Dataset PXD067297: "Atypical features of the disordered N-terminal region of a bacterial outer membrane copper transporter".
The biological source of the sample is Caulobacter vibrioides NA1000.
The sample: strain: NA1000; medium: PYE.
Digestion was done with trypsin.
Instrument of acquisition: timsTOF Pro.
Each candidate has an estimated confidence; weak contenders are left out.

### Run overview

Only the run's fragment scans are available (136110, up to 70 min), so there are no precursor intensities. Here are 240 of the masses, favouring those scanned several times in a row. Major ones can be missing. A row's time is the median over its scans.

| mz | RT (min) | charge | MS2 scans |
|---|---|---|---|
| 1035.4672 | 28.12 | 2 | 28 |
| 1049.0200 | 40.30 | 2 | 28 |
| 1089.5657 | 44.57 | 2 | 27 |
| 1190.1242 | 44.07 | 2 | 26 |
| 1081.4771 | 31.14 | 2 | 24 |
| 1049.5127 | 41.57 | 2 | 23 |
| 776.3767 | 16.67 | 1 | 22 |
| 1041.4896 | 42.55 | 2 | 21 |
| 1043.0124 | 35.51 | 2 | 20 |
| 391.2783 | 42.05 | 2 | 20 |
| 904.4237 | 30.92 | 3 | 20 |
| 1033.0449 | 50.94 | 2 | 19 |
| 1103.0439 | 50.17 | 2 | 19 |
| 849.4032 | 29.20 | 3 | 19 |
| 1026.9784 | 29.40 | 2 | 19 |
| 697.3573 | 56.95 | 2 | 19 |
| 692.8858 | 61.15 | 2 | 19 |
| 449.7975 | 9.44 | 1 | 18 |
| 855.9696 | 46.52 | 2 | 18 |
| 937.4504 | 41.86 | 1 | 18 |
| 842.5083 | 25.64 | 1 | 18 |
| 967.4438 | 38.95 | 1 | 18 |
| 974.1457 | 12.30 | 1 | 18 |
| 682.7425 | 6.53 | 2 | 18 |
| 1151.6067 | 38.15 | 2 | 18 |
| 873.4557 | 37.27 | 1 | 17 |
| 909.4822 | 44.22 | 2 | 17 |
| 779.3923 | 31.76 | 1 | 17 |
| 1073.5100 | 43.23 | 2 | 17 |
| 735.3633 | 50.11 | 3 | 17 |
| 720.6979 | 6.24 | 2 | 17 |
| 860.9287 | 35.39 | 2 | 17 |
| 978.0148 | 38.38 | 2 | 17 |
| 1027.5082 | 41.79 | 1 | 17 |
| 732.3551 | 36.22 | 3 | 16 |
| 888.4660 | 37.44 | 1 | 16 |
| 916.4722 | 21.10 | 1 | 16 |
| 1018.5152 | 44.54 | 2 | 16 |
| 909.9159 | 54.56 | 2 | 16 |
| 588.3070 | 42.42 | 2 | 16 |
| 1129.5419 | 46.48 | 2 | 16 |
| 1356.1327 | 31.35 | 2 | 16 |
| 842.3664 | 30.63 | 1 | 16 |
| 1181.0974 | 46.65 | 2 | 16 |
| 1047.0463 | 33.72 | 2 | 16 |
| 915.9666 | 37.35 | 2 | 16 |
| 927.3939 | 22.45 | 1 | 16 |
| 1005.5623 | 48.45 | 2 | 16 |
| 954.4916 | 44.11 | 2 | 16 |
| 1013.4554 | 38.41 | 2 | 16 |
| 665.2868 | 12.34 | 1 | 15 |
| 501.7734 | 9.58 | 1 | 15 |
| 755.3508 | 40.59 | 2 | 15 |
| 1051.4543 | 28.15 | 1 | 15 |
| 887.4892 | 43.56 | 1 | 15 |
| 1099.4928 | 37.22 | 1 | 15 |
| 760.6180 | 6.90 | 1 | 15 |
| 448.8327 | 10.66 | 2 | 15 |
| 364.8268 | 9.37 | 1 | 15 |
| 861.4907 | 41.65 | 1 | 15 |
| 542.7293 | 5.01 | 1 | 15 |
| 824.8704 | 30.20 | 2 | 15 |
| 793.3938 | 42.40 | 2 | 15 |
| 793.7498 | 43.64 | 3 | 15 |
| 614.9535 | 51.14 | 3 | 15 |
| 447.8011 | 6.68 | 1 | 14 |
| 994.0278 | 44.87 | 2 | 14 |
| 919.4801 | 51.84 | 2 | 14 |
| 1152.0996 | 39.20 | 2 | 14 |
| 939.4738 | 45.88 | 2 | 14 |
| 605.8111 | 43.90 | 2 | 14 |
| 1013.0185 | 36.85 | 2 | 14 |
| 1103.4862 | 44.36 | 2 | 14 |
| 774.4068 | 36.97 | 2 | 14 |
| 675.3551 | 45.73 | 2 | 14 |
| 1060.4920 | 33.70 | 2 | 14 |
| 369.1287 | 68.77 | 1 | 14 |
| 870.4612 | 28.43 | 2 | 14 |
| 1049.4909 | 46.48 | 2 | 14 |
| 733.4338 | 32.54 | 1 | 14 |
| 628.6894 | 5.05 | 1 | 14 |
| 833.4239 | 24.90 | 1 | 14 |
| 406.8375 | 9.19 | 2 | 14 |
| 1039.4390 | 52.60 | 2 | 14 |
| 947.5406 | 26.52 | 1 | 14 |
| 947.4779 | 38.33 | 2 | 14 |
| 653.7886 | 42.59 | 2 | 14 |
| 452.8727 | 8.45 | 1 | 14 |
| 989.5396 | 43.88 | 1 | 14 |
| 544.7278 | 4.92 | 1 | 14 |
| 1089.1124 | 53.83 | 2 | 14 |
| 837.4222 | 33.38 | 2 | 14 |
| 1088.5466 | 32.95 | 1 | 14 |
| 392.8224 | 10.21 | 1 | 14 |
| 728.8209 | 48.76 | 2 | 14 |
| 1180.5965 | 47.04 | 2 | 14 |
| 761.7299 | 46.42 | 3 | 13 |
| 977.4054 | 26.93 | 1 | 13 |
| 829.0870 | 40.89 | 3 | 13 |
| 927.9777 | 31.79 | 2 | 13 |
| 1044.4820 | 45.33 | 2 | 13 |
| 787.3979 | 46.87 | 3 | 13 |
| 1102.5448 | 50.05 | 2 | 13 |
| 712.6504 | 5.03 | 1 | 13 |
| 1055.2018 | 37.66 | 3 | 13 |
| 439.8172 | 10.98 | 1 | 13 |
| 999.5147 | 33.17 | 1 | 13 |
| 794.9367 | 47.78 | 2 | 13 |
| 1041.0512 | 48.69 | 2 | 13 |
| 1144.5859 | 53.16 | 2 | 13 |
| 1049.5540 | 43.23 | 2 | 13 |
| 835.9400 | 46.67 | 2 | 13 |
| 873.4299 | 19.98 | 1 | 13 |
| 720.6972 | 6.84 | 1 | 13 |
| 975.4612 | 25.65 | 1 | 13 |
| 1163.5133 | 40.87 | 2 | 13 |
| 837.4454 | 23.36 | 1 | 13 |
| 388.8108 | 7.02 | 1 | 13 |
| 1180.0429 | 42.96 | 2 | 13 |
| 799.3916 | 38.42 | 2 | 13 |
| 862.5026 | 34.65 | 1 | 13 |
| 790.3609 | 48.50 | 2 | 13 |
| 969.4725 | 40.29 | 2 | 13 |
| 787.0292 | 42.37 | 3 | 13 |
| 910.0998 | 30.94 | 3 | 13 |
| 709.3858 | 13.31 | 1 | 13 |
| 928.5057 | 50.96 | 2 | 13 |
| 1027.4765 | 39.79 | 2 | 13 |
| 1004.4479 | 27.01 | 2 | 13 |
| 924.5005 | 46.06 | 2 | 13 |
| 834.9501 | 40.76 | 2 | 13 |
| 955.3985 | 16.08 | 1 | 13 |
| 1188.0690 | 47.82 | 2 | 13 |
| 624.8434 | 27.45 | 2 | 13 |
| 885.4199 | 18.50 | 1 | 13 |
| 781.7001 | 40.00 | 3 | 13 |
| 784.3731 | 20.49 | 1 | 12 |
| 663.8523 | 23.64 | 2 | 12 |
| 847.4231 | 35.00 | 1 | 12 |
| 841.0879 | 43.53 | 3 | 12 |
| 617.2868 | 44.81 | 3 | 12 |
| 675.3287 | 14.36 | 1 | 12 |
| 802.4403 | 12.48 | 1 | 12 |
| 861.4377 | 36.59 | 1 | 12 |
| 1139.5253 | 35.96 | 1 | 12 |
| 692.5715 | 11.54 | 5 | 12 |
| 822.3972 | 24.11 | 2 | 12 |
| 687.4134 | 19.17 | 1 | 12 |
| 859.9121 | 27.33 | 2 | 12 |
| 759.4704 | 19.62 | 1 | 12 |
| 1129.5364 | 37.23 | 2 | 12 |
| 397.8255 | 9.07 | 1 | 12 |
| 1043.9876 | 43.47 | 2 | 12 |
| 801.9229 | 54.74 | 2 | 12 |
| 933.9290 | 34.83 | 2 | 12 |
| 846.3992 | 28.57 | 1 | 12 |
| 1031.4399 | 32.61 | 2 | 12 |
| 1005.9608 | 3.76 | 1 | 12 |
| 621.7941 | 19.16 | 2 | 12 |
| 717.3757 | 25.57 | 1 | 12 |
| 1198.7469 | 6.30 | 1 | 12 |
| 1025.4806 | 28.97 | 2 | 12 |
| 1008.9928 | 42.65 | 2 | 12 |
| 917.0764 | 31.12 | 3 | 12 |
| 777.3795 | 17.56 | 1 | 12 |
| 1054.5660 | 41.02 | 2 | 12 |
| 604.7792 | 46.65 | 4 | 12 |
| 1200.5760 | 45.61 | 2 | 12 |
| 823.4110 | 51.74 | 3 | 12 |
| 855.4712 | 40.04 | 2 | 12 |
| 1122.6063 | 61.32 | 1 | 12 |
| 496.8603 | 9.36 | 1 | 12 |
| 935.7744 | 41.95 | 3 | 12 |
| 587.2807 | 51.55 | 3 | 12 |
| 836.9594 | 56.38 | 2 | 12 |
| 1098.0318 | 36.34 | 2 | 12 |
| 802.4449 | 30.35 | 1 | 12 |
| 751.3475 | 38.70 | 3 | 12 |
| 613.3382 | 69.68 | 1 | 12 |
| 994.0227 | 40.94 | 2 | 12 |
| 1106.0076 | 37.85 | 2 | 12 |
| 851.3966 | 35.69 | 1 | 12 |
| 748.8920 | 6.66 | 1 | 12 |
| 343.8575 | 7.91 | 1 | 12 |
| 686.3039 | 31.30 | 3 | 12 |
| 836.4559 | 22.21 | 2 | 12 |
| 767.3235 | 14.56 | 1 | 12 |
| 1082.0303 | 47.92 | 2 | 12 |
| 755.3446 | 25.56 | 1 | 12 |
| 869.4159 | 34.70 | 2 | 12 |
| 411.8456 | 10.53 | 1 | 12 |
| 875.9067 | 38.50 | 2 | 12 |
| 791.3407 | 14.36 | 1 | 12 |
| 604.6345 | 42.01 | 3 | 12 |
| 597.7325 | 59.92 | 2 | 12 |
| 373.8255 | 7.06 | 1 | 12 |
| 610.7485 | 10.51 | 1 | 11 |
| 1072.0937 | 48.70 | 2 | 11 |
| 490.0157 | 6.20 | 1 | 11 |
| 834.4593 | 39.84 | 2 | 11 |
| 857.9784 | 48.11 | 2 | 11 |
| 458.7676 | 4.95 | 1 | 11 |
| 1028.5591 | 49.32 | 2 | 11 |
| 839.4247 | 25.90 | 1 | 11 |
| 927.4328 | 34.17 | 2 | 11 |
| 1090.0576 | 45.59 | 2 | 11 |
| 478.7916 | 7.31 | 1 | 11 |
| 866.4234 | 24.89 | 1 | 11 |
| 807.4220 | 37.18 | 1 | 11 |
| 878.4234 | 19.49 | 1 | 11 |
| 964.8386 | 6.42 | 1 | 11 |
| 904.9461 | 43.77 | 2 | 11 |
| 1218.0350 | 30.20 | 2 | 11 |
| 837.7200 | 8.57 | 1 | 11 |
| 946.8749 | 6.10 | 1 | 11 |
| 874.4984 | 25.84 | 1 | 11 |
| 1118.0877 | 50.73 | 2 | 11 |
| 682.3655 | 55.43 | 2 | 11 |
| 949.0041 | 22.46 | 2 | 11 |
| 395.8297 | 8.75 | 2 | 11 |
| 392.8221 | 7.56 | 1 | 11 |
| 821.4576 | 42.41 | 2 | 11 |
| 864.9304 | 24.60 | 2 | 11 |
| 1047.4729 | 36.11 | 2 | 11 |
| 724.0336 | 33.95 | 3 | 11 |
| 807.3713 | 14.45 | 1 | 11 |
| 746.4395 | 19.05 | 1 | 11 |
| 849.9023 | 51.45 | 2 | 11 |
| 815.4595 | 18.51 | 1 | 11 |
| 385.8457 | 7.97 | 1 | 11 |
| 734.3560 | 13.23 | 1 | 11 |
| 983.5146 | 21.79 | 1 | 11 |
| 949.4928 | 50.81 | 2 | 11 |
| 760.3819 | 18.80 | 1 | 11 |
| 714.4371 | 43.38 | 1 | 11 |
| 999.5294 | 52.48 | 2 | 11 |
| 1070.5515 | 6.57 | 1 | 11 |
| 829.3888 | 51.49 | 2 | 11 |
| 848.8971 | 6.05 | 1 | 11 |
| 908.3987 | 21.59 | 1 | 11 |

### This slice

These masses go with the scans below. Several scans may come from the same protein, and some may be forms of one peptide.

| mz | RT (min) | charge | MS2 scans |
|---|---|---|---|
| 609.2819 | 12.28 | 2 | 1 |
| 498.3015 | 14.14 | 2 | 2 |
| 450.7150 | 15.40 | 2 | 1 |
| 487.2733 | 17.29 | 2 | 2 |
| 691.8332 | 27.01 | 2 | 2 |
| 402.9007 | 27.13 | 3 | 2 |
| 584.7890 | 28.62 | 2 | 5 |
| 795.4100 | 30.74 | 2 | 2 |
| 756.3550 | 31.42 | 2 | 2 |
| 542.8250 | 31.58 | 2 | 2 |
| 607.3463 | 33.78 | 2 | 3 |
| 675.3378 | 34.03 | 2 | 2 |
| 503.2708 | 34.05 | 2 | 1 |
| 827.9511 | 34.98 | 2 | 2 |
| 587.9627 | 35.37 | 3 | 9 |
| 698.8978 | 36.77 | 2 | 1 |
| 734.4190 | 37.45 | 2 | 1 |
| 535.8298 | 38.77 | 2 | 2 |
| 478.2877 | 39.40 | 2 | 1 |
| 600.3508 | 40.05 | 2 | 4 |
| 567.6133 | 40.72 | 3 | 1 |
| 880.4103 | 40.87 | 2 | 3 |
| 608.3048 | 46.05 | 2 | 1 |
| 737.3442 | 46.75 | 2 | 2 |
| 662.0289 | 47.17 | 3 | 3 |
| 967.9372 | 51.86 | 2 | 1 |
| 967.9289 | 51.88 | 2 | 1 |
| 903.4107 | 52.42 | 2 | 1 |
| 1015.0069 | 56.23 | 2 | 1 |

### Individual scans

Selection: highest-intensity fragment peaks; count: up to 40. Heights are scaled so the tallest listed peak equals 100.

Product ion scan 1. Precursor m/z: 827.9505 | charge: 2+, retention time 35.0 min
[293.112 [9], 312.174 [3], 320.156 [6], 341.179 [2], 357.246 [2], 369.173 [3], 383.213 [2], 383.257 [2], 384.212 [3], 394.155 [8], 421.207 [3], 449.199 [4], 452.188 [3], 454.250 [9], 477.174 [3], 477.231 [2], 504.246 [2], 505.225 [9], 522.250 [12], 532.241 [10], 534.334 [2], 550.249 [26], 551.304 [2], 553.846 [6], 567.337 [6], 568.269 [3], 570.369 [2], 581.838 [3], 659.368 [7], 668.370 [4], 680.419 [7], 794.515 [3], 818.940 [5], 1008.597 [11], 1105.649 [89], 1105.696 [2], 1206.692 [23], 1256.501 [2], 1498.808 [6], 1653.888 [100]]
Candidate peptides:
1. GVYETPGGTILLAAHR, probability 99%
From: Argininosuccinate synthase (argG, B8GXL9)
Marked peaks: 1105.649 is y11; 550.249 is b5; 1206.692 is y12; 1008.597 is y10; 532.241 is b5-H2O; 454.250 is y4; 293.112 is internal-YE; 680.419 is y6; 659.368 is y13-H2O++; 320.156 is b3; 1498.808 is y14; 567.337 is y5; 818.940 is parent-H2O++; 668.370 is y13++; 449.199 is b4; 421.207 is a4; 312.174 is y2; 383.213 is y3

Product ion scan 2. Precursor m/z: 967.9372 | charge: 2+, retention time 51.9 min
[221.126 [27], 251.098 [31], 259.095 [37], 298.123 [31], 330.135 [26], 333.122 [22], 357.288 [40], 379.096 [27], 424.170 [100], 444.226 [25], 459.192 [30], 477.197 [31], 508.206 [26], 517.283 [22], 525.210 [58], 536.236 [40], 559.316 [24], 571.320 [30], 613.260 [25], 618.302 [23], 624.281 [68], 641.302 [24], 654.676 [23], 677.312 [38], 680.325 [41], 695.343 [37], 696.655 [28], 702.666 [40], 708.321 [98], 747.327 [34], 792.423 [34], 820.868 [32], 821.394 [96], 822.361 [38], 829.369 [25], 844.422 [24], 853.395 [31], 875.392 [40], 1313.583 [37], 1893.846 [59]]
Candidate peptides:
1. ESPYSLYDQDLVTFEE, probability 90%
From: Argininosuccinate synthase (argG, B8GXL9)
Marked peaks: 424.170 is y3; 624.281 is y5; 677.312 is b6; 822.361 is b7-H2O; 259.095 is y2-H2O; 477.197 is b4

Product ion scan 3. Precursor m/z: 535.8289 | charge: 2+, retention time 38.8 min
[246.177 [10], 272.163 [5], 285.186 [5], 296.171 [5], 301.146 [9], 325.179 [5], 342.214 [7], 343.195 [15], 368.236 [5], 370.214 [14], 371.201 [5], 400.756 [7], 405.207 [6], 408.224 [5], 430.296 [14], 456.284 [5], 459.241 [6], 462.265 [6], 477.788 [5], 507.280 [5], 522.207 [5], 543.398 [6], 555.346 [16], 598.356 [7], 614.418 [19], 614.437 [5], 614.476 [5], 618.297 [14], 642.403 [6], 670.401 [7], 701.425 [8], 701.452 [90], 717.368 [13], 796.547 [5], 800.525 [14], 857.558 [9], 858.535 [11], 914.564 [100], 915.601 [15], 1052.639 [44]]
Candidate peptides:
1. GVGGVSALALVK, probability 99%
From: Nicotinate-nucleotide--dimethylbenzimidazole phosphoribosyltransferase (CCNA_01367, A0A0H3C745)
Marked peaks: 914.564 is y10; 701.452 is y7; 614.418 is y6; 343.195 is internal-SALA; 800.525 is y8; 370.214 is b5; 430.296 is y4; 246.177 is y2; 857.558 is y9; 342.214 is a5

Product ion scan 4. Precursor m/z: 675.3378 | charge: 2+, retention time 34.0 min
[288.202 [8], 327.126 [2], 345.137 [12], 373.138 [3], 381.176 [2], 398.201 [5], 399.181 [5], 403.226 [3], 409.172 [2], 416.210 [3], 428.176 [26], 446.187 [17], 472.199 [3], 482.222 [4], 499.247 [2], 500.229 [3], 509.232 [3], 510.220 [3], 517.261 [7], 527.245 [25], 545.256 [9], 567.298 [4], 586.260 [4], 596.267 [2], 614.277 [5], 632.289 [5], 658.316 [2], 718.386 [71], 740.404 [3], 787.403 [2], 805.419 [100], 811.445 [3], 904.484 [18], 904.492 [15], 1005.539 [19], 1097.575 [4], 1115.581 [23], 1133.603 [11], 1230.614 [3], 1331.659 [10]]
Candidate peptides:
1. TDQTVSPFADIR, probability 99%
From: Nicotinate-nucleotide--dimethylbenzimidazole phosphoribosyltransferase (CCNA_01367, A0A0H3C745)
Marked peaks: 805.419 is y7; 718.386 is y6; 428.176 is b4-H2O; 527.245 is b5-H2O; 1115.581 is y10-H2O; 1005.539 is y9; 446.187 is b4; 904.492 is y8; 345.137 is b3; 1133.603 is y10; 545.256 is b5; 288.202 is y2; 517.261 is a5; 632.289 is b6; 614.277 is b6-H2O; 567.298 is y10++; 403.226 is y3; 1230.614 is y11-H2O; 416.210 is internal-QTVS; 787.403 is y7-H2O; 327.126 is b3-H2O

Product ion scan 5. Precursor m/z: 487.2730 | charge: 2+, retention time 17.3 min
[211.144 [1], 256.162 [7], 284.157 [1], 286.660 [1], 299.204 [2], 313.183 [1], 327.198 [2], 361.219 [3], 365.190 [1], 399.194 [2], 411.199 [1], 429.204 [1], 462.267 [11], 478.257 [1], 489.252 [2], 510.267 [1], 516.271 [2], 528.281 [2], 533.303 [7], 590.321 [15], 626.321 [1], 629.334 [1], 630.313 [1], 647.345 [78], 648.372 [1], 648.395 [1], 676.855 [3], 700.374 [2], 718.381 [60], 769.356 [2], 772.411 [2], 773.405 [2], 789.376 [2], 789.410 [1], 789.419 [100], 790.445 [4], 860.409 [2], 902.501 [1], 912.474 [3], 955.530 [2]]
Candidate peptides:
1. AIAAGGATVSR, probability 99%
From: Nicotinate-nucleotide--dimethylbenzimidazole phosphoribosyltransferase (CCNA_01367, A0A0H3C745)
Marked peaks: 789.419 is y9; 647.345 is y7; 718.381 is y8; 590.321 is y6; 462.267 is y4; 256.162 is b3; 533.303 is y5; 361.219 is y3; 299.204 is a4; 516.271 is y5-NH3; 327.198 is b4; 700.374 is y8-H2O; 286.660 is y6-H2O++; 902.501 is y10; 630.313 is y7-NH3; 313.183 is internal-IAAG; 629.334 is y7-H2O

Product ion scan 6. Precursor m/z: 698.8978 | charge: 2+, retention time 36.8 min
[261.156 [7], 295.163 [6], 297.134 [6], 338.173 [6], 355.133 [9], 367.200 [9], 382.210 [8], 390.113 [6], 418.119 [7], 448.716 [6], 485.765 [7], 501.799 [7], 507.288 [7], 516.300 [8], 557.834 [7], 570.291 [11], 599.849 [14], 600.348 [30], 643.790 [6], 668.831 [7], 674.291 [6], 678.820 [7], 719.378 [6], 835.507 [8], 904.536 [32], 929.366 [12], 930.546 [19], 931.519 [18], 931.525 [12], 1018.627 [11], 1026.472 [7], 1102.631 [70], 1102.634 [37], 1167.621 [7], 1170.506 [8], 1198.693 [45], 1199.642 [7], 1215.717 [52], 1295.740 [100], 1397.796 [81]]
Candidate peptides:
1. TPPAVNRPVVALY, probability 99%
From: Nicotinate-nucleotide--dimethylbenzimidazole phosphoribosyltransferase (CCNA_01367, A0A0H3C745)
Marked peaks: 1295.740 is y12; 1215.717 is b12; 1198.693 is y11; 1102.634 is b11; 599.849 is y11++; 931.525 is y8; 367.200 is b4; 382.210 is internal-PAVN; 516.300 is b10++; 507.288 is y9-NH3++; 719.378 is b7-NH3; 295.163 is y2

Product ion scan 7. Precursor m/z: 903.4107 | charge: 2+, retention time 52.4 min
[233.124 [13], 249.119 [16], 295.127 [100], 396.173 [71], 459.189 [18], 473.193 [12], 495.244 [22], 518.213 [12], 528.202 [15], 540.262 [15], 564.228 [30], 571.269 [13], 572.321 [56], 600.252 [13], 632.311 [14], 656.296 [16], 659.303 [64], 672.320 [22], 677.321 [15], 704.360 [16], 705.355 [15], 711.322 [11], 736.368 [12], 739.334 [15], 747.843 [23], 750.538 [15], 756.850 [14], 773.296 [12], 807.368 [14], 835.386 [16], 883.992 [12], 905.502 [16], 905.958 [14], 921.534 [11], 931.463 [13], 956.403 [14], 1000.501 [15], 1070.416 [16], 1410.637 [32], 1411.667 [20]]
Candidate peptides:
1. ESPYSLYDQDLVTFE, probability 90%
From: Argininosuccinate synthase (argG, B8GXL9)
Marked peaks: 295.127 is y2; 396.173 is y3; 659.303 is b6-H2O; 1410.637 is b12; 564.228 is b5; 495.244 is y4; 459.189 is b4-H2O; 677.321 is b6; 705.355 is y6-H2O

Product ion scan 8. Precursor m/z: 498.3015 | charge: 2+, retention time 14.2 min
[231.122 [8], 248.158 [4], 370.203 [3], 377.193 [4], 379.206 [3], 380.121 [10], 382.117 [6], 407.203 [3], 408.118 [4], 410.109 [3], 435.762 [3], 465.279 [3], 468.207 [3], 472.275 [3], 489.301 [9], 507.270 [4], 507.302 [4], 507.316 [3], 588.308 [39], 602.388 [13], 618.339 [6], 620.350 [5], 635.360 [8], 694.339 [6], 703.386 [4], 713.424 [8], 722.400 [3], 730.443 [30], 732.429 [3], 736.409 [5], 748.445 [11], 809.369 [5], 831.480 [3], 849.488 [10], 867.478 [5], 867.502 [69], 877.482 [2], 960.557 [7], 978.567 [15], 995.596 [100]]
Candidate peptides:
1. KHQIQITK, probability 99%
From: Argininosuccinate synthase (argG, B8GXL9)
Marked peaks: 995.596 is parent; 867.502 is y7; 730.443 is y6; 602.388 is y5; 748.445 is b6; 849.488 is b7; 489.301 is y4; 635.360 is b5; 618.339 is b5-NH3; 377.193 is b3-NH3; 248.158 is y2; 507.302 is b4; 831.480 is b7-H2O; 472.275 is y4-NH3; 379.206 is internal-HQI

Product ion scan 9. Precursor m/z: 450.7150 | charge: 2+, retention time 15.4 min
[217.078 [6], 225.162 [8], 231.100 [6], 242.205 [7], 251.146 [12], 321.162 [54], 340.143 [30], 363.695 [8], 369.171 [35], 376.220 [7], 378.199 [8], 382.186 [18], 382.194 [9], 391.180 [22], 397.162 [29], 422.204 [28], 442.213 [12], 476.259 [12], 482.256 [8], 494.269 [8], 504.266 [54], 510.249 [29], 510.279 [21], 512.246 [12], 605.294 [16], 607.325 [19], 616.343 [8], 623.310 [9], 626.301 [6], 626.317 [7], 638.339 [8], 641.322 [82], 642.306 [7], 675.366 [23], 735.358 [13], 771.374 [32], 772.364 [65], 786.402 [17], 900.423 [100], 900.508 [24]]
Candidate peptides:
1. GAMHLKDE, probability 99%
From: Argininosuccinate synthase (argG, B8GXL9)
Marked peaks: 900.423 is parent; 641.322 is y5; 772.364 is y6; 504.266 is y4; 321.162 is y5++; 369.171 is a4; 340.143 is internal-AMH; 397.162 is b4; 510.249 is b5; 422.204 is y7++; 391.180 is y3; 382.186 is internal-MHL; 735.358 is b7-H2O; 623.310 is y5-H2O; 494.269 is internal-HLKD; 482.256 is a5; 638.339 is b6

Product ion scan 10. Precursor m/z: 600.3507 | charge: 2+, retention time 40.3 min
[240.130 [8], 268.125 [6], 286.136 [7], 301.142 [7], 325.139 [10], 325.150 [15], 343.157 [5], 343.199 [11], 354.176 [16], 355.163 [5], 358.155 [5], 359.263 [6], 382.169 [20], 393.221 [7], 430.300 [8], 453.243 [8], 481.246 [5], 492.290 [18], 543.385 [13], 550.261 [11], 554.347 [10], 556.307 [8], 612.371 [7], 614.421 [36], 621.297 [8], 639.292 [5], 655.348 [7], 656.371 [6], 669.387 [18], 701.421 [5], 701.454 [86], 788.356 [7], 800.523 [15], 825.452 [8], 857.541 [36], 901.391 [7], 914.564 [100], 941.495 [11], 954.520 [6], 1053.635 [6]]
Against scan 3, this peptide measures about 129.04 Da heavier. Recurring here: that scan's y4, y6, y7, y8, y9 and y10.
Candidate peptides:
1. EGVGGVSALALVK, probability 99%
From: Nicotinate-nucleotide--dimethylbenzimidazole phosphoribosyltransferase (CCNA_01367, A0A0H3C745)
Marked peaks: 914.564 is y10; 701.454 is y7; 614.421 is y6; 857.541 is y9; 382.169 is b5-H2O; 800.523 is y8; 325.150 is b4-H2O; 543.385 is y5; 430.300 is y4; 286.136 is b3; 359.263 is y3; 1053.635 is y12-NH3; 954.520 is b11; 268.125 is b3-H2O; 343.157 is b4

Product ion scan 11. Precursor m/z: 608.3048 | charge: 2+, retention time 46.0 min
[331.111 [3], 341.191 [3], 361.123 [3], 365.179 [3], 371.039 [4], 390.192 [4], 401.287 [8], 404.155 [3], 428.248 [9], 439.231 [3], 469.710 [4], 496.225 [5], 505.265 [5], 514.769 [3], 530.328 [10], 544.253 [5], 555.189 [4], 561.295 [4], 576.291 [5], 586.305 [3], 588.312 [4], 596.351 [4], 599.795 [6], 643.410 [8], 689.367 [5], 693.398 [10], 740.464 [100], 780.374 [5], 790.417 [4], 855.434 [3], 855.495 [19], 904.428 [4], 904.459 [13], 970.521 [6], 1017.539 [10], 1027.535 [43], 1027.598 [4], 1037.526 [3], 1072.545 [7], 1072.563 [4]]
Candidate peptides:
1. GMGDDPLEILR, probability 99%
From: Nicotinate-nucleotide--dimethylbenzimidazole phosphoribosyltransferase (CCNA_01367, A0A0H3C745)
Marked peaks: 740.464 is y6; 1027.535 is y9; 855.495 is y7; 530.328 is y4; 428.248 is y7++; 401.287 is y3; 643.410 is y5; 599.795 is parent-NH3++; 970.521 is y8; 505.265 is y9-H2O++; 555.189 is b6-H2O; 361.123 is b4

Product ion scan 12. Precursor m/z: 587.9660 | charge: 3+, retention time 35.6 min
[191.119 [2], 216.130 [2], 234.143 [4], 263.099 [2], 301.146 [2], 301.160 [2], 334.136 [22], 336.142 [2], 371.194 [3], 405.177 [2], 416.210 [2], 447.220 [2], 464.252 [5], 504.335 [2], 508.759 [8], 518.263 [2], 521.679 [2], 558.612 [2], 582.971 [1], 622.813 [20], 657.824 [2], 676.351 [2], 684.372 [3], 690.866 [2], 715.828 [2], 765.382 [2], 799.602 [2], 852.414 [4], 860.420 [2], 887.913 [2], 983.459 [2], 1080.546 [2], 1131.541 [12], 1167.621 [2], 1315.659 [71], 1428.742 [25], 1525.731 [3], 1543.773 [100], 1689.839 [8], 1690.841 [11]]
Candidate peptides:
1. AFDLAIDRPSPDMVSK, probability 99%
From: Nicotinate-nucleotide--dimethylbenzimidazole phosphoribosyltransferase (CCNA_01367, A0A0H3C745)
Marked peaks: 1543.773 is y14; 1315.659 is y12; 1428.742 is y13; 334.136 is b3; 622.813 is y11++; 1131.541 is y10; 1690.841 is y15; 508.759 is y9++; 464.252 is y4; 234.143 is y2; 1525.731 is y14-H2O; 191.119 is a2; 216.130 is y2-H2O; 518.263 is b5; 447.220 is b4; 860.420 is y8; 263.099 is internal-FD

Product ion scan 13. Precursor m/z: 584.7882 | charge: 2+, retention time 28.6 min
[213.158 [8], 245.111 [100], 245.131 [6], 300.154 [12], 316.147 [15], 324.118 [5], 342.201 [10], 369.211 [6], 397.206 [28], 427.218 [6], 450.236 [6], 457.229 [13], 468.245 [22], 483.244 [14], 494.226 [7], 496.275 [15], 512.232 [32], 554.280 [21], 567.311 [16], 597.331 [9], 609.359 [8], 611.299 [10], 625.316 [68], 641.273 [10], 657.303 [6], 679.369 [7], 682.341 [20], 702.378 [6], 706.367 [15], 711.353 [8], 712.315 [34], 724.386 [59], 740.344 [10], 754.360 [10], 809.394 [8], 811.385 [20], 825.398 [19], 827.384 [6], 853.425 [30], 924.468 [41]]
Candidate peptides:
1. VLEDPAVEAPE, probability 99%
From: Argininosuccinate synthase (argG, B8GXL9)
Marked peaks: 245.111 is y2; 625.316 is b6; 724.386 is b7; 924.468 is b9; 853.425 is b8; 397.206 is internal-PAVE; 468.245 is internal-PAVEA; 554.280 is b5; 316.147 is y3; 706.367 is b7-H2O; 457.229 is b4; 300.154 is internal-AVE; 342.201 is b3; 213.158 is b2; 827.384 is y8

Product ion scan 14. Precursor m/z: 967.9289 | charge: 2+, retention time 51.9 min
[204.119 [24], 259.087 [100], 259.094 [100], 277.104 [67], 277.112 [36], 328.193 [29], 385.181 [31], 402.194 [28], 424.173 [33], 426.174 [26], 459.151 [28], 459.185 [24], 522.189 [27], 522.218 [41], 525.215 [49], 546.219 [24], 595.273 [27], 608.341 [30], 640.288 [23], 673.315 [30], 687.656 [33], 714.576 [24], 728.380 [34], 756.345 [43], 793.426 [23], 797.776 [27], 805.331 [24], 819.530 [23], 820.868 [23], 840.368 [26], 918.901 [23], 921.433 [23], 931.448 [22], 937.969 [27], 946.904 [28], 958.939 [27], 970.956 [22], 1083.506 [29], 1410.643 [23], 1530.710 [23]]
Relative to scan 7, the neutral mass is about 129.04 Da heavier. Recurring here: that scan's b12. Moved by the same mass: that scan's y2 to 424.173 (y3 here), y3 to 525.215 (y4 here).
Candidate peptides:
1. ESPYSLYDQDLVTFEE, probability 90%
From: Argininosuccinate synthase (argG, B8GXL9)
Marked peaks: 259.094 is y2-H2O; 277.104 is y2; 525.215 is y4; 424.173 is y3; 958.939 is parent-H2O++; 840.368 is b7; 459.185 is b4-H2O; 546.219 is b5-H2O; 1410.643 is b12

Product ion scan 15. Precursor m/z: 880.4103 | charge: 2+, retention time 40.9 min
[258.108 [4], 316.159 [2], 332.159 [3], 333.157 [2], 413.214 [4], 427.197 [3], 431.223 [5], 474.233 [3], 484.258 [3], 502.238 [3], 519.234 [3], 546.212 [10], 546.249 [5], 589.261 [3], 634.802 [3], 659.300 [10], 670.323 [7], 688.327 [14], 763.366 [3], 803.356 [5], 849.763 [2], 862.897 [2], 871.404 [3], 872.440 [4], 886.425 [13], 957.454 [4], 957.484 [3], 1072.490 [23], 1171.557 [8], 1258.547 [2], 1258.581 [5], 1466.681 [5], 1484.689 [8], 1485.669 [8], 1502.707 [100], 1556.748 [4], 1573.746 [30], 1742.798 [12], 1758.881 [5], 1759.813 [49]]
Candidate peptides:
1. GEAPFSVDANLLHSSSE, probability 99%
From: Argininosuccinate synthase (argG, B8GXL9)
Marked peaks: 1502.707 is y14; 1759.813 is parent; 1573.746 is y15; 1072.490 is y10; 688.327 is b7; 886.425 is y8; 659.300 is y6; 546.212 is y5; 1484.689 is y14-H2O; 1171.557 is y11; 670.323 is b7-H2O; 1258.581 is y12; 803.356 is b8; 258.108 is b3; 957.454 is y9; 589.261 is b6; 871.404 is parent-H2O++; 763.366 is b15++; 332.159 is internal-PFS

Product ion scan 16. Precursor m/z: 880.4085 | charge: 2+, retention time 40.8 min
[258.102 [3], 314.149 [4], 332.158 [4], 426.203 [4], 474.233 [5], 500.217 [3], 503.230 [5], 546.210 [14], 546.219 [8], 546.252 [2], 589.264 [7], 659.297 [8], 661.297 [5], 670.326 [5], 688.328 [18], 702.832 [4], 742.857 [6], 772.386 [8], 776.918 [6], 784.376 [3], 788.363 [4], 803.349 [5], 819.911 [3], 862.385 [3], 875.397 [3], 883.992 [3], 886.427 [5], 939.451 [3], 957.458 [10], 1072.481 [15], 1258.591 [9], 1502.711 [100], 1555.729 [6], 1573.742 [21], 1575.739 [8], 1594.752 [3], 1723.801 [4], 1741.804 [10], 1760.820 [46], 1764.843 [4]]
Same precursor as scan 15 and at about the same time. Recurring here: that scan's y5, y6, y8, y9, y10, y12, y14 and y15.
Candidate peptides:
1. GEAPFSVDANLLHSSSE, probability 99%
From: Argininosuccinate synthase (argG, B8GXL9)
Marked peaks: 1502.711 is y14; 1573.742 is y15; 688.328 is b7; 1072.481 is y10; 957.458 is y9; 1258.591 is y12; 546.219 is y5; 659.297 is y6; 772.386 is y7; 589.264 is b6; 1555.729 is y15-H2O; 742.857 is y14-H2O++; 886.427 is y8; 670.326 is b7-H2O; 803.349 is b8; 314.149 is internal-PFS-H2O; 332.158 is internal-PFS; 1594.752 is b16-H2O; 939.451 is y9-H2O; 546.252 is internal-PFSVD

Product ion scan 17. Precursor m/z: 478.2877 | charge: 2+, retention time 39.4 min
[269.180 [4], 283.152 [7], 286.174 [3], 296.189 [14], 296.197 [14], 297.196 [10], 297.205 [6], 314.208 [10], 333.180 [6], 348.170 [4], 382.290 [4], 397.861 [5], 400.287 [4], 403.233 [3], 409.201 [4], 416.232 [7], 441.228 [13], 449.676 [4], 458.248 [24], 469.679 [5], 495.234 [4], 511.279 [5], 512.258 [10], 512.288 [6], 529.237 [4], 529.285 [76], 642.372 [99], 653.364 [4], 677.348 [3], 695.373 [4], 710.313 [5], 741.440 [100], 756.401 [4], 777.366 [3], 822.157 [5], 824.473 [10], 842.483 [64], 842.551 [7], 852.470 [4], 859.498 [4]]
Candidate peptides:
1. ITVIAPWR, probability 99%
From: Argininosuccinate synthase (argG, B8GXL9)
Marked peaks: 741.440 is y6; 642.372 is y5; 529.285 is y4; 842.483 is y7; 458.248 is y3; 296.197 is b3-H2O; 441.228 is y3-NH3; 314.208 is b3; 512.258 is y4-NH3; 824.473 is y7-H2O; 511.279 is y4-H2O

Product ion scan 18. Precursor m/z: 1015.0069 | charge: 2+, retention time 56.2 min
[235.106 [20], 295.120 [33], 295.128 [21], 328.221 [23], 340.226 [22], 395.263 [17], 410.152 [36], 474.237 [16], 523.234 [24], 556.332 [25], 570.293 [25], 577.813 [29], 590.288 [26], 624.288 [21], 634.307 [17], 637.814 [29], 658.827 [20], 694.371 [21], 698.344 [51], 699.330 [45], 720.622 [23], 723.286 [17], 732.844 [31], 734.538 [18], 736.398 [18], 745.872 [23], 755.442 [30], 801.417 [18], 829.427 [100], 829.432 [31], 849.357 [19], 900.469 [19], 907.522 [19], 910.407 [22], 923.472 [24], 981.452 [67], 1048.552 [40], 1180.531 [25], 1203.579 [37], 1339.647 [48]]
Candidate peptides:
1. TIAPEDAPDAPTIITIDFE, probability 90%
From: Argininosuccinate synthase (argG, B8GXL9)
Marked peaks: 981.452 is b10; 698.344 is b7; 1048.552 is y9; 410.152 is y3; 523.234 is y4; 328.221 is internal-TII; 910.407 is b9; 295.128 is y2; 624.288 is y5

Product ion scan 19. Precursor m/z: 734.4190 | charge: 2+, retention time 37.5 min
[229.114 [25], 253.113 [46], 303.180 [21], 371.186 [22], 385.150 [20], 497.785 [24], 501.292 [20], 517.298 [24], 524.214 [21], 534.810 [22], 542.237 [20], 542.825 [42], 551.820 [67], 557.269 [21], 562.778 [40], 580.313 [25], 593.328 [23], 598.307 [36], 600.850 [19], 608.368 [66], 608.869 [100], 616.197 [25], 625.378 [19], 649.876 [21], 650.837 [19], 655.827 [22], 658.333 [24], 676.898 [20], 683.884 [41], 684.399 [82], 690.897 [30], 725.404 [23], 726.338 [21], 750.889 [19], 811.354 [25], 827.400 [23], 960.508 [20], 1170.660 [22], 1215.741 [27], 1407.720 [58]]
Candidate peptides: unknown

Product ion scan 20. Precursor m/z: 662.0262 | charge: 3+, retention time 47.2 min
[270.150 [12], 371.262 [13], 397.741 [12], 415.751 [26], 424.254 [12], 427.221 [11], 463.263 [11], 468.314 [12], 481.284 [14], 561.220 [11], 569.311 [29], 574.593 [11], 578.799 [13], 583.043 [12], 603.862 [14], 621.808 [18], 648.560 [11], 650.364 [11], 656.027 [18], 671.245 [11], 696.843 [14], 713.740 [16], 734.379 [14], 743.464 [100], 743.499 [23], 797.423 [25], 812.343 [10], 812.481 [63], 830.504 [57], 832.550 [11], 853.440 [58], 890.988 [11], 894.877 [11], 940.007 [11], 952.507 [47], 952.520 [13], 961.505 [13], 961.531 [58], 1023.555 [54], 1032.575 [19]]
Candidate peptides:
1. KGDPVAIDGVAMSPATLLTK, probability 90%
From: Argininosuccinate synthase (argG, B8GXL9)
Marked peaks: 743.464 is y7; 812.481 is y8-H2O; 853.440 is b9; 961.531 is y9; 830.504 is y8; 1023.555 is b11; 952.507 is b10; 415.751 is y8++; 1032.575 is y10; 656.027 is parent-H2O+++; 696.843 is b15-NH3++; 427.221 is b9++; 890.988 is y18-H2O++

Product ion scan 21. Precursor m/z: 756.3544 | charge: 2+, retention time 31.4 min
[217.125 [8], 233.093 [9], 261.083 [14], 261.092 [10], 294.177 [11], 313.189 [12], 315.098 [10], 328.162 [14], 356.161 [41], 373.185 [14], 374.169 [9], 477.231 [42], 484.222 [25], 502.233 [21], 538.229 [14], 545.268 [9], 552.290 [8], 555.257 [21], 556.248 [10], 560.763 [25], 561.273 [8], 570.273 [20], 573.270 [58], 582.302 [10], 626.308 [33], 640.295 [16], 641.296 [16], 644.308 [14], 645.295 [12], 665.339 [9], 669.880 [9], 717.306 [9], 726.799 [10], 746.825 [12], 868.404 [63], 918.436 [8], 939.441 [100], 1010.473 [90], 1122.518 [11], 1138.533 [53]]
Candidate peptides:
1. EMLQAAIDYSQDK, probability 99%
From: Argininosuccinate synthase (argG, B8GXL9)
Marked peaks: 939.441 is y8; 1010.473 is y9; 868.404 is y7; 573.270 is b5; 1138.533 is y10; 477.231 is y4; 356.161 is b3-H2O; 626.308 is y11++; 484.222 is b4-H2O; 560.763 is y10-H2O++; 502.233 is b4; 555.257 is b5-H2O; 640.295 is y5; 644.308 is b6; 313.189 is internal-LQA; 1122.518 is b10; 556.248 is b5-NH3; 261.092 is b2; 374.169 is b3; 233.093 is a2

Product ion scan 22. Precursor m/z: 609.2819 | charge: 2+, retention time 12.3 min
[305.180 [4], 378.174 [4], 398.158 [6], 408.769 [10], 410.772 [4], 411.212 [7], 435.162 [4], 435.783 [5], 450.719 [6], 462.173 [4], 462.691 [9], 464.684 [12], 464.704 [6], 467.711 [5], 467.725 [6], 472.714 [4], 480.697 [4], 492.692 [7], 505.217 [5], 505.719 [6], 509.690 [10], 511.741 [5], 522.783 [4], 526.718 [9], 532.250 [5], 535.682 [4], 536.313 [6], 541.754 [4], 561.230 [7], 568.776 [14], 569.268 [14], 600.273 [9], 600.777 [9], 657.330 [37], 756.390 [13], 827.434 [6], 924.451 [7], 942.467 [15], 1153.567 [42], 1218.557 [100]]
Candidate peptides:
1. M[Oxidation]GADAVSHGATGK, probability 90%
From: Argininosuccinate synthase (argG, B8GXL9)
Marked peaks: 657.330 is y7; 942.467 is y10; 756.390 is y8; 600.777 is parent-NH3++; 600.273 is parent-H2O++; 561.230 is b6; 924.451 is y10-H2O; 827.434 is y9; 462.173 is b5; 305.180 is y3

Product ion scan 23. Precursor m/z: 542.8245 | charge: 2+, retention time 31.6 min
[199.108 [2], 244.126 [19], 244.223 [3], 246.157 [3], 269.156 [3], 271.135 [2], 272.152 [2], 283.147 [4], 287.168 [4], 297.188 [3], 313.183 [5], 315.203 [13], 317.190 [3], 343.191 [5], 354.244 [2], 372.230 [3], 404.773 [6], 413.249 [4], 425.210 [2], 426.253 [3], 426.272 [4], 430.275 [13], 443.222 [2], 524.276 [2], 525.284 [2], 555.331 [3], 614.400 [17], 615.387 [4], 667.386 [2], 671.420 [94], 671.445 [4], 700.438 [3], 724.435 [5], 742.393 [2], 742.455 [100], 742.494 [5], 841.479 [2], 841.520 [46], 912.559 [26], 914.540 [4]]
Candidate peptides:
1. TAAVAGAILAAR, probability 99%
From: Nicotinate-nucleotide--dimethylbenzimidazole phosphoribosyltransferase (CCNA_01367, A0A0H3C745)
Marked peaks: 742.455 is y8; 671.420 is y7; 841.520 is y9; 912.559 is y10; 244.126 is b3; 614.400 is y6; 315.203 is a4; 430.275 is y4; 343.191 is b4; 313.183 is internal-AAVA; 413.249 is y4-NH3; 246.157 is y2; 317.190 is y3; 524.276 is b7-H2O

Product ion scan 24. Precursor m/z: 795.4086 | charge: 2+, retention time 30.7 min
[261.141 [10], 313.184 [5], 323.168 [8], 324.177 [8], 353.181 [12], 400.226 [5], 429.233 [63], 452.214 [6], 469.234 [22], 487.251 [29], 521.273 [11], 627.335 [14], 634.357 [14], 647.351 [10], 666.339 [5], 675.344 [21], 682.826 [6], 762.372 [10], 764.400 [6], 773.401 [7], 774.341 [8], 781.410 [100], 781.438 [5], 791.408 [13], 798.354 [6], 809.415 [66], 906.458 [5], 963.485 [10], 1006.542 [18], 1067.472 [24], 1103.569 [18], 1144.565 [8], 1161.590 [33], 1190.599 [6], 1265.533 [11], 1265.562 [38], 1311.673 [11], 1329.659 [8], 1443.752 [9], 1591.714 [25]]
Candidate peptides:
1. QLASSPPQPGPTPALE, probability 99%
From: Nicotinate-nucleotide--dimethylbenzimidazole phosphoribosyltransferase (CCNA_01367, A0A0H3C745)
Marked peaks: 781.410 is y8; 809.415 is b8; 429.233 is y4; 1161.590 is b12; 487.251 is b5; 469.234 is b5-H2O; 1103.569 is y11; 627.335 is y6; 791.408 is b8-H2O; 353.181 is internal-PGPT; 521.273 is internal-PGPTPA; 1311.673 is b14-H2O; 261.141 is y2; 963.485 is b10; 1443.752 is y15-H2O; 323.168 is internal-PPQ; 1144.565 is b12-NH3; 1329.659 is b14; 1190.599 is y12; 666.339 is y7-H2O; 906.458 is b9; 313.184 is b3; 400.226 is b4

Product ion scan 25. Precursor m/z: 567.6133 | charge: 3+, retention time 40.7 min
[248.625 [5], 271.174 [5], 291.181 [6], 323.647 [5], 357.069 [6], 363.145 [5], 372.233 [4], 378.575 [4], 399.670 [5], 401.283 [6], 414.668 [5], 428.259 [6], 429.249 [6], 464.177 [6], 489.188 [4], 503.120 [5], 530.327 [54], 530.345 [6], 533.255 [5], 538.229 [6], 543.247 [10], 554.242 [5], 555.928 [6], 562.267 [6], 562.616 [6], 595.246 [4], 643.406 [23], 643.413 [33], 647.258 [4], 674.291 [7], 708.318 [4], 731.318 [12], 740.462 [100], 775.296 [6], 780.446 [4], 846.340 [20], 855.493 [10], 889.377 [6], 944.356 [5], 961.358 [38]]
Relative to scan 11, the neutral mass is about 485.22 Da heavier. Shared peaks include that scan's y3, y4, y5, y6 and y7. Shifted by that mass: scan 11's b4 to 846.340 (b8 here).
Candidate peptides:
1. AREEGMGDDPLEILR, probability 99%
From: Nicotinate-nucleotide--dimethylbenzimidazole phosphoribosyltransferase (CCNA_01367, A0A0H3C745)
Marked peaks: 740.462 is y6; 530.327 is y4; 961.358 is b9; 643.413 is y5; 846.340 is b8; 731.318 is b7; 855.493 is y7; 543.247 is b5; 674.291 is b6; 401.283 is y3; 414.668 is b8-H2O++; 271.174 is y2-NH3

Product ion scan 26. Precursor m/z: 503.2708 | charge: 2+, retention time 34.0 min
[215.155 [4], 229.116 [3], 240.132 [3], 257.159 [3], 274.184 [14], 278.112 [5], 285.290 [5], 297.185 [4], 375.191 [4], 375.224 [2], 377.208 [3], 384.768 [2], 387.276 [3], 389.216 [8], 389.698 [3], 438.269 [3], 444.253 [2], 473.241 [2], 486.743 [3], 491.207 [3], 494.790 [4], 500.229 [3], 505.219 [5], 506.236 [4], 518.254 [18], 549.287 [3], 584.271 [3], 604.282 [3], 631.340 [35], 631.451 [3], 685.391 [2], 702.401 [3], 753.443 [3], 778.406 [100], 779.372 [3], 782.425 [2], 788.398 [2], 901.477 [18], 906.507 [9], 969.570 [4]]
Candidate peptides:
1. NIFIEDVR, probability 99%
From: Argininosuccinate synthase (argG, B8GXL9)
Marked peaks: 778.406 is y6; 631.340 is y5; 518.254 is y4; 274.184 is y2; 389.216 is y3; 257.159 is y2-NH3

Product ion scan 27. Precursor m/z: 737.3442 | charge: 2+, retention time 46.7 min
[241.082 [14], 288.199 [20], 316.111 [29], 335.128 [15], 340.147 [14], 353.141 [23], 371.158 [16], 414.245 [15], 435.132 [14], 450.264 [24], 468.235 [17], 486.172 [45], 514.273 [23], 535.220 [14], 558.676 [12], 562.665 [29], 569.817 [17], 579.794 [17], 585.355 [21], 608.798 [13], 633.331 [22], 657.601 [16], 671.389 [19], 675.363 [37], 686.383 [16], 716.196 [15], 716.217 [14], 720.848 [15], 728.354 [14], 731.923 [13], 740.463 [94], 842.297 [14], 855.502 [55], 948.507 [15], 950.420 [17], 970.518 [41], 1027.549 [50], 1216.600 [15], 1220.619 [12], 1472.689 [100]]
Against scan 25, this peptide measures about 227.14 Da lighter. Recurring here: scan 25's y6 and y7. Shifted by that mass: scan 25's b5 to 316.111 (b3 here).
Candidate peptides:
1. EEGMGDDPLEILR, probability 99%
From: Nicotinate-nucleotide--dimethylbenzimidazole phosphoribosyltransferase (CCNA_01367, A0A0H3C745)
Marked peaks: 740.463 is y6; 855.502 is y7; 1027.549 is y9; 486.172 is b5-H2O; 970.518 is y8; 316.111 is b3; 514.273 is y9++; 288.199 is y2; 579.794 is y10++; 241.082 is b2-H2O; 716.217 is b7-H2O; 728.354 is parent-H2O++

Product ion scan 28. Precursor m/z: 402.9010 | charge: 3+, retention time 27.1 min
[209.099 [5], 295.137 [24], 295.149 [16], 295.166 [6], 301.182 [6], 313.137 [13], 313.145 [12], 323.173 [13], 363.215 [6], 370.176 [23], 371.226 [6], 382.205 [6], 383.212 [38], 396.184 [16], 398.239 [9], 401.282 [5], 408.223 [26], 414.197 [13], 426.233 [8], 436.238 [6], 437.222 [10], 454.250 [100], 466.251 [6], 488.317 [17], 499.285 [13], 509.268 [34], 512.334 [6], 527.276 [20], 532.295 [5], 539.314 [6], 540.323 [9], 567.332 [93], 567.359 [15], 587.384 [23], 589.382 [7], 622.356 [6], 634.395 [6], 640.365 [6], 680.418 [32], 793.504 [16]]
Against scan 1, the neutral mass is about 448.21 Da lighter. Shared peaks include that scan's y3, y4, y5 and y6.
Candidate peptides:
1. TPGGTILLAAHR, probability 98%
From: Argininosuccinate synthase (argG, B8GXL9)
Marked peaks: 454.250 is y4; 567.332 is y5; 383.212 is y3; 509.268 is b6-H2O; 680.418 is y6; 295.137 is b4-H2O; 527.276 is b6; 793.504 is y7; 295.149 is y2-NH3; 396.184 is b5-H2O; 499.285 is a6; 414.197 is b5; 313.145 is b4; 437.222 is y4-NH3; 426.233 is internal-PGGTI; 640.365 is b7; 539.314 is internal-PGGTIL; 622.356 is b7-H2O; 436.238 is y4-H2O

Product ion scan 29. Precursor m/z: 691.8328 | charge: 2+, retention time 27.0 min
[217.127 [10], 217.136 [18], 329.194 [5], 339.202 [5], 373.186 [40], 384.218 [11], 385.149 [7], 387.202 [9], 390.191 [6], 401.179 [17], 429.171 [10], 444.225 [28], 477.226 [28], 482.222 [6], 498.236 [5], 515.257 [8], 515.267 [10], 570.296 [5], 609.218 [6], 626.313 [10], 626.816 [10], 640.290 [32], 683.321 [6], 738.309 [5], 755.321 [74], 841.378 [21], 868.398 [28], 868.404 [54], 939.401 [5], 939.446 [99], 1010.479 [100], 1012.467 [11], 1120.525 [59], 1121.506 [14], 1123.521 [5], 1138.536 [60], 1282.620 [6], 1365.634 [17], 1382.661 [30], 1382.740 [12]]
Against scan 21, this peptide measures about 129.04 Da lighter. The peaks in common include scan 21's y4, y5, y7, y8, y9, y10 and y11++. Shifted by that mass: scan 21's b4 to 373.186 (b3 here), b5 to 444.225 (b4 here), b6 to 515.267 (b5 here).
Candidate peptides:
1. MLQAAIDYSQDK, probability 99%
From: Argininosuccinate synthase (argG, B8GXL9)
Marked peaks: 1010.479 is y9; 939.446 is y8; 755.321 is y6; 1138.536 is y10; 1120.525 is y10-H2O; 868.404 is y7; 373.186 is b3; 640.290 is y5; 1382.661 is parent; 477.226 is y4; 444.225 is b4; 217.136 is a2; 1121.506 is y10-NH3; 626.816 is y11++ M+1; 515.267 is b5; 626.313 is y11++; 390.191 is y3; 683.321 is parent-NH3++; 498.236 is b5-NH3

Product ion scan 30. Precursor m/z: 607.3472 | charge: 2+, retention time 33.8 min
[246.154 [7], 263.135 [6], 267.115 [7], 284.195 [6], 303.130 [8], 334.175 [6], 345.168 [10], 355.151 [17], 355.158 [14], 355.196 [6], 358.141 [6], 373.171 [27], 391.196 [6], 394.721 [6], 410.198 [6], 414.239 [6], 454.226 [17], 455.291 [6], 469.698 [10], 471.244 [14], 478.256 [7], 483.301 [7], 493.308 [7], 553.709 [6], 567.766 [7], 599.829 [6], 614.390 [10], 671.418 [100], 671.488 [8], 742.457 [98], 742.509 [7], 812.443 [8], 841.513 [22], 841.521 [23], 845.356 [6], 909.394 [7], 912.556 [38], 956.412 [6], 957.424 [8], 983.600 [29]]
Compared with scan 23, this peptide measures about 129.05 Da heavier. Recurring here: that scan's y2, y6, y7, y8, y9 and y10. Shifted by that mass: scan 23's b3 to 373.171 (b4 here).
Candidate peptides:
1. ETAAVAGAILAAR, probability 99%
From: Nicotinate-nucleotide--dimethylbenzimidazole phosphoribosyltransferase (CCNA_01367, A0A0H3C745)
Marked peaks: 671.418 is y7; 742.457 is y8; 912.556 is y10; 983.600 is y11; 373.171 is b4; 841.521 is y9; 454.226 is b5-H2O; 355.158 is b4-H2O; 614.390 is y6; 246.154 is y2

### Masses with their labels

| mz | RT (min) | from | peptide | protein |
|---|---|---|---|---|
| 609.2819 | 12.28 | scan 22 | M[Oxidation]GADAVSHGATGK | argG |
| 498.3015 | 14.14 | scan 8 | KHQIQITK | argG |
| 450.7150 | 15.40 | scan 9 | GAMHLKDE | argG |
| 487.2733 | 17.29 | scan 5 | AIAAGGATVSR | Nicotinate-nucleotide--dimethylbenzimidazole phosphoribosyltransferase (A0A0H3C745) |
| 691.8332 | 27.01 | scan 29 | MLQAAIDYSQDK | argG |
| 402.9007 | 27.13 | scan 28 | TPGGTILLAAHR | argG |
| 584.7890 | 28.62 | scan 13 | VLEDPAVEAPE | argG |
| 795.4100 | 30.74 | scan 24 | QLASSPPQPGPTPALE | Nicotinate-nucleotide--dimethylbenzimidazole phosphoribosyltransferase (A0A0H3C745) |
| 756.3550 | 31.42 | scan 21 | EMLQAAIDYSQDK | argG |
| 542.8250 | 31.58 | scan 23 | TAAVAGAILAAR | Nicotinate-nucleotide--dimethylbenzimidazole phosphoribosyltransferase (A0A0H3C745) |
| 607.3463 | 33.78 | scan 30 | ETAAVAGAILAAR | Nicotinate-nucleotide--dimethylbenzimidazole phosphoribosyltransferase (A0A0H3C745) |
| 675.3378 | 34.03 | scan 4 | TDQTVSPFADIR | Nicotinate-nucleotide--dimethylbenzimidazole phosphoribosyltransferase (A0A0H3C745) |
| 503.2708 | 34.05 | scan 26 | NIFIEDVR | argG |
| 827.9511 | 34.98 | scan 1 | GVYETPGGTILLAAHR | argG |
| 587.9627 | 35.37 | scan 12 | AFDLAIDRPSPDMVSK | Nicotinate-nucleotide--dimethylbenzimidazole phosphoribosyltransferase (A0A0H3C745) |
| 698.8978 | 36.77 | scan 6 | TPPAVNRPVVALY | Nicotinate-nucleotide--dimethylbenzimidazole phosphoribosyltransferase (A0A0H3C745) |
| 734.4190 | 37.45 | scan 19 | unlabelled | - |
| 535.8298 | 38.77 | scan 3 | GVGGVSALALVK | Nicotinate-nucleotide--dimethylbenzimidazole phosphoribosyltransferase (A0A0H3C745) |
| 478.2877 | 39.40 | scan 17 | ITVIAPWR | argG |
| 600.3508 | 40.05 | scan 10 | EGVGGVSALALVK | Nicotinate-nucleotide--dimethylbenzimidazole phosphoribosyltransferase (A0A0H3C745) |
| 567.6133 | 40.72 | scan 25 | AREEGMGDDPLEILR | Nicotinate-nucleotide--dimethylbenzimidazole phosphoribosyltransferase (A0A0H3C745) |
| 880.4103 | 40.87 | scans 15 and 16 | GEAPFSVDANLLHSSSE | argG |
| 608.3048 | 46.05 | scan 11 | GMGDDPLEILR | Nicotinate-nucleotide--dimethylbenzimidazole phosphoribosyltransferase (A0A0H3C745) |
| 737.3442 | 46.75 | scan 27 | EEGMGDDPLEILR | Nicotinate-nucleotide--dimethylbenzimidazole phosphoribosyltransferase (A0A0H3C745) |
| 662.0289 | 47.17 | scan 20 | KGDPVAIDGVAMSPATLLTK | argG |
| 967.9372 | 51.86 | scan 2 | ESPYSLYDQDLVTFEE | argG |
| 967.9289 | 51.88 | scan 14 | ESPYSLYDQDLVTFEE | argG |
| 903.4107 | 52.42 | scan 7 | ESPYSLYDQDLVTFE | argG |
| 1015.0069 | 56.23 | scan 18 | TIAPEDAPDAPTIITIDFE | argG |

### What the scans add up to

- Scans 1, 2, 7, 8, 9, 13, 14, 15, 16, 17, 18, 20, 21, 22, 26, 28 and 29: 15 peptides of Argininosuccinate synthase (argG, B8GXL9). These scans cover residues 63-70, 114-126, 144-151, 167-174, 178-194, 197-207, 213-251, 278-293, 303-310, 330-342 and 362-377 of its 408 residues.
- Scans 3, 4, 5, 6, 10, 11, 12, 23, 24, 25, 27 and 30: 12 peptides of Nicotinate-nucleotide--dimethylbenzimidazole phosphoribosyltransferase (CCNA_01367, A0A0H3C745). These scans cover residues 2-29, 48-60, 79-89, 100-115, 183-197, 203-215 and 278-290 of its 296 residues.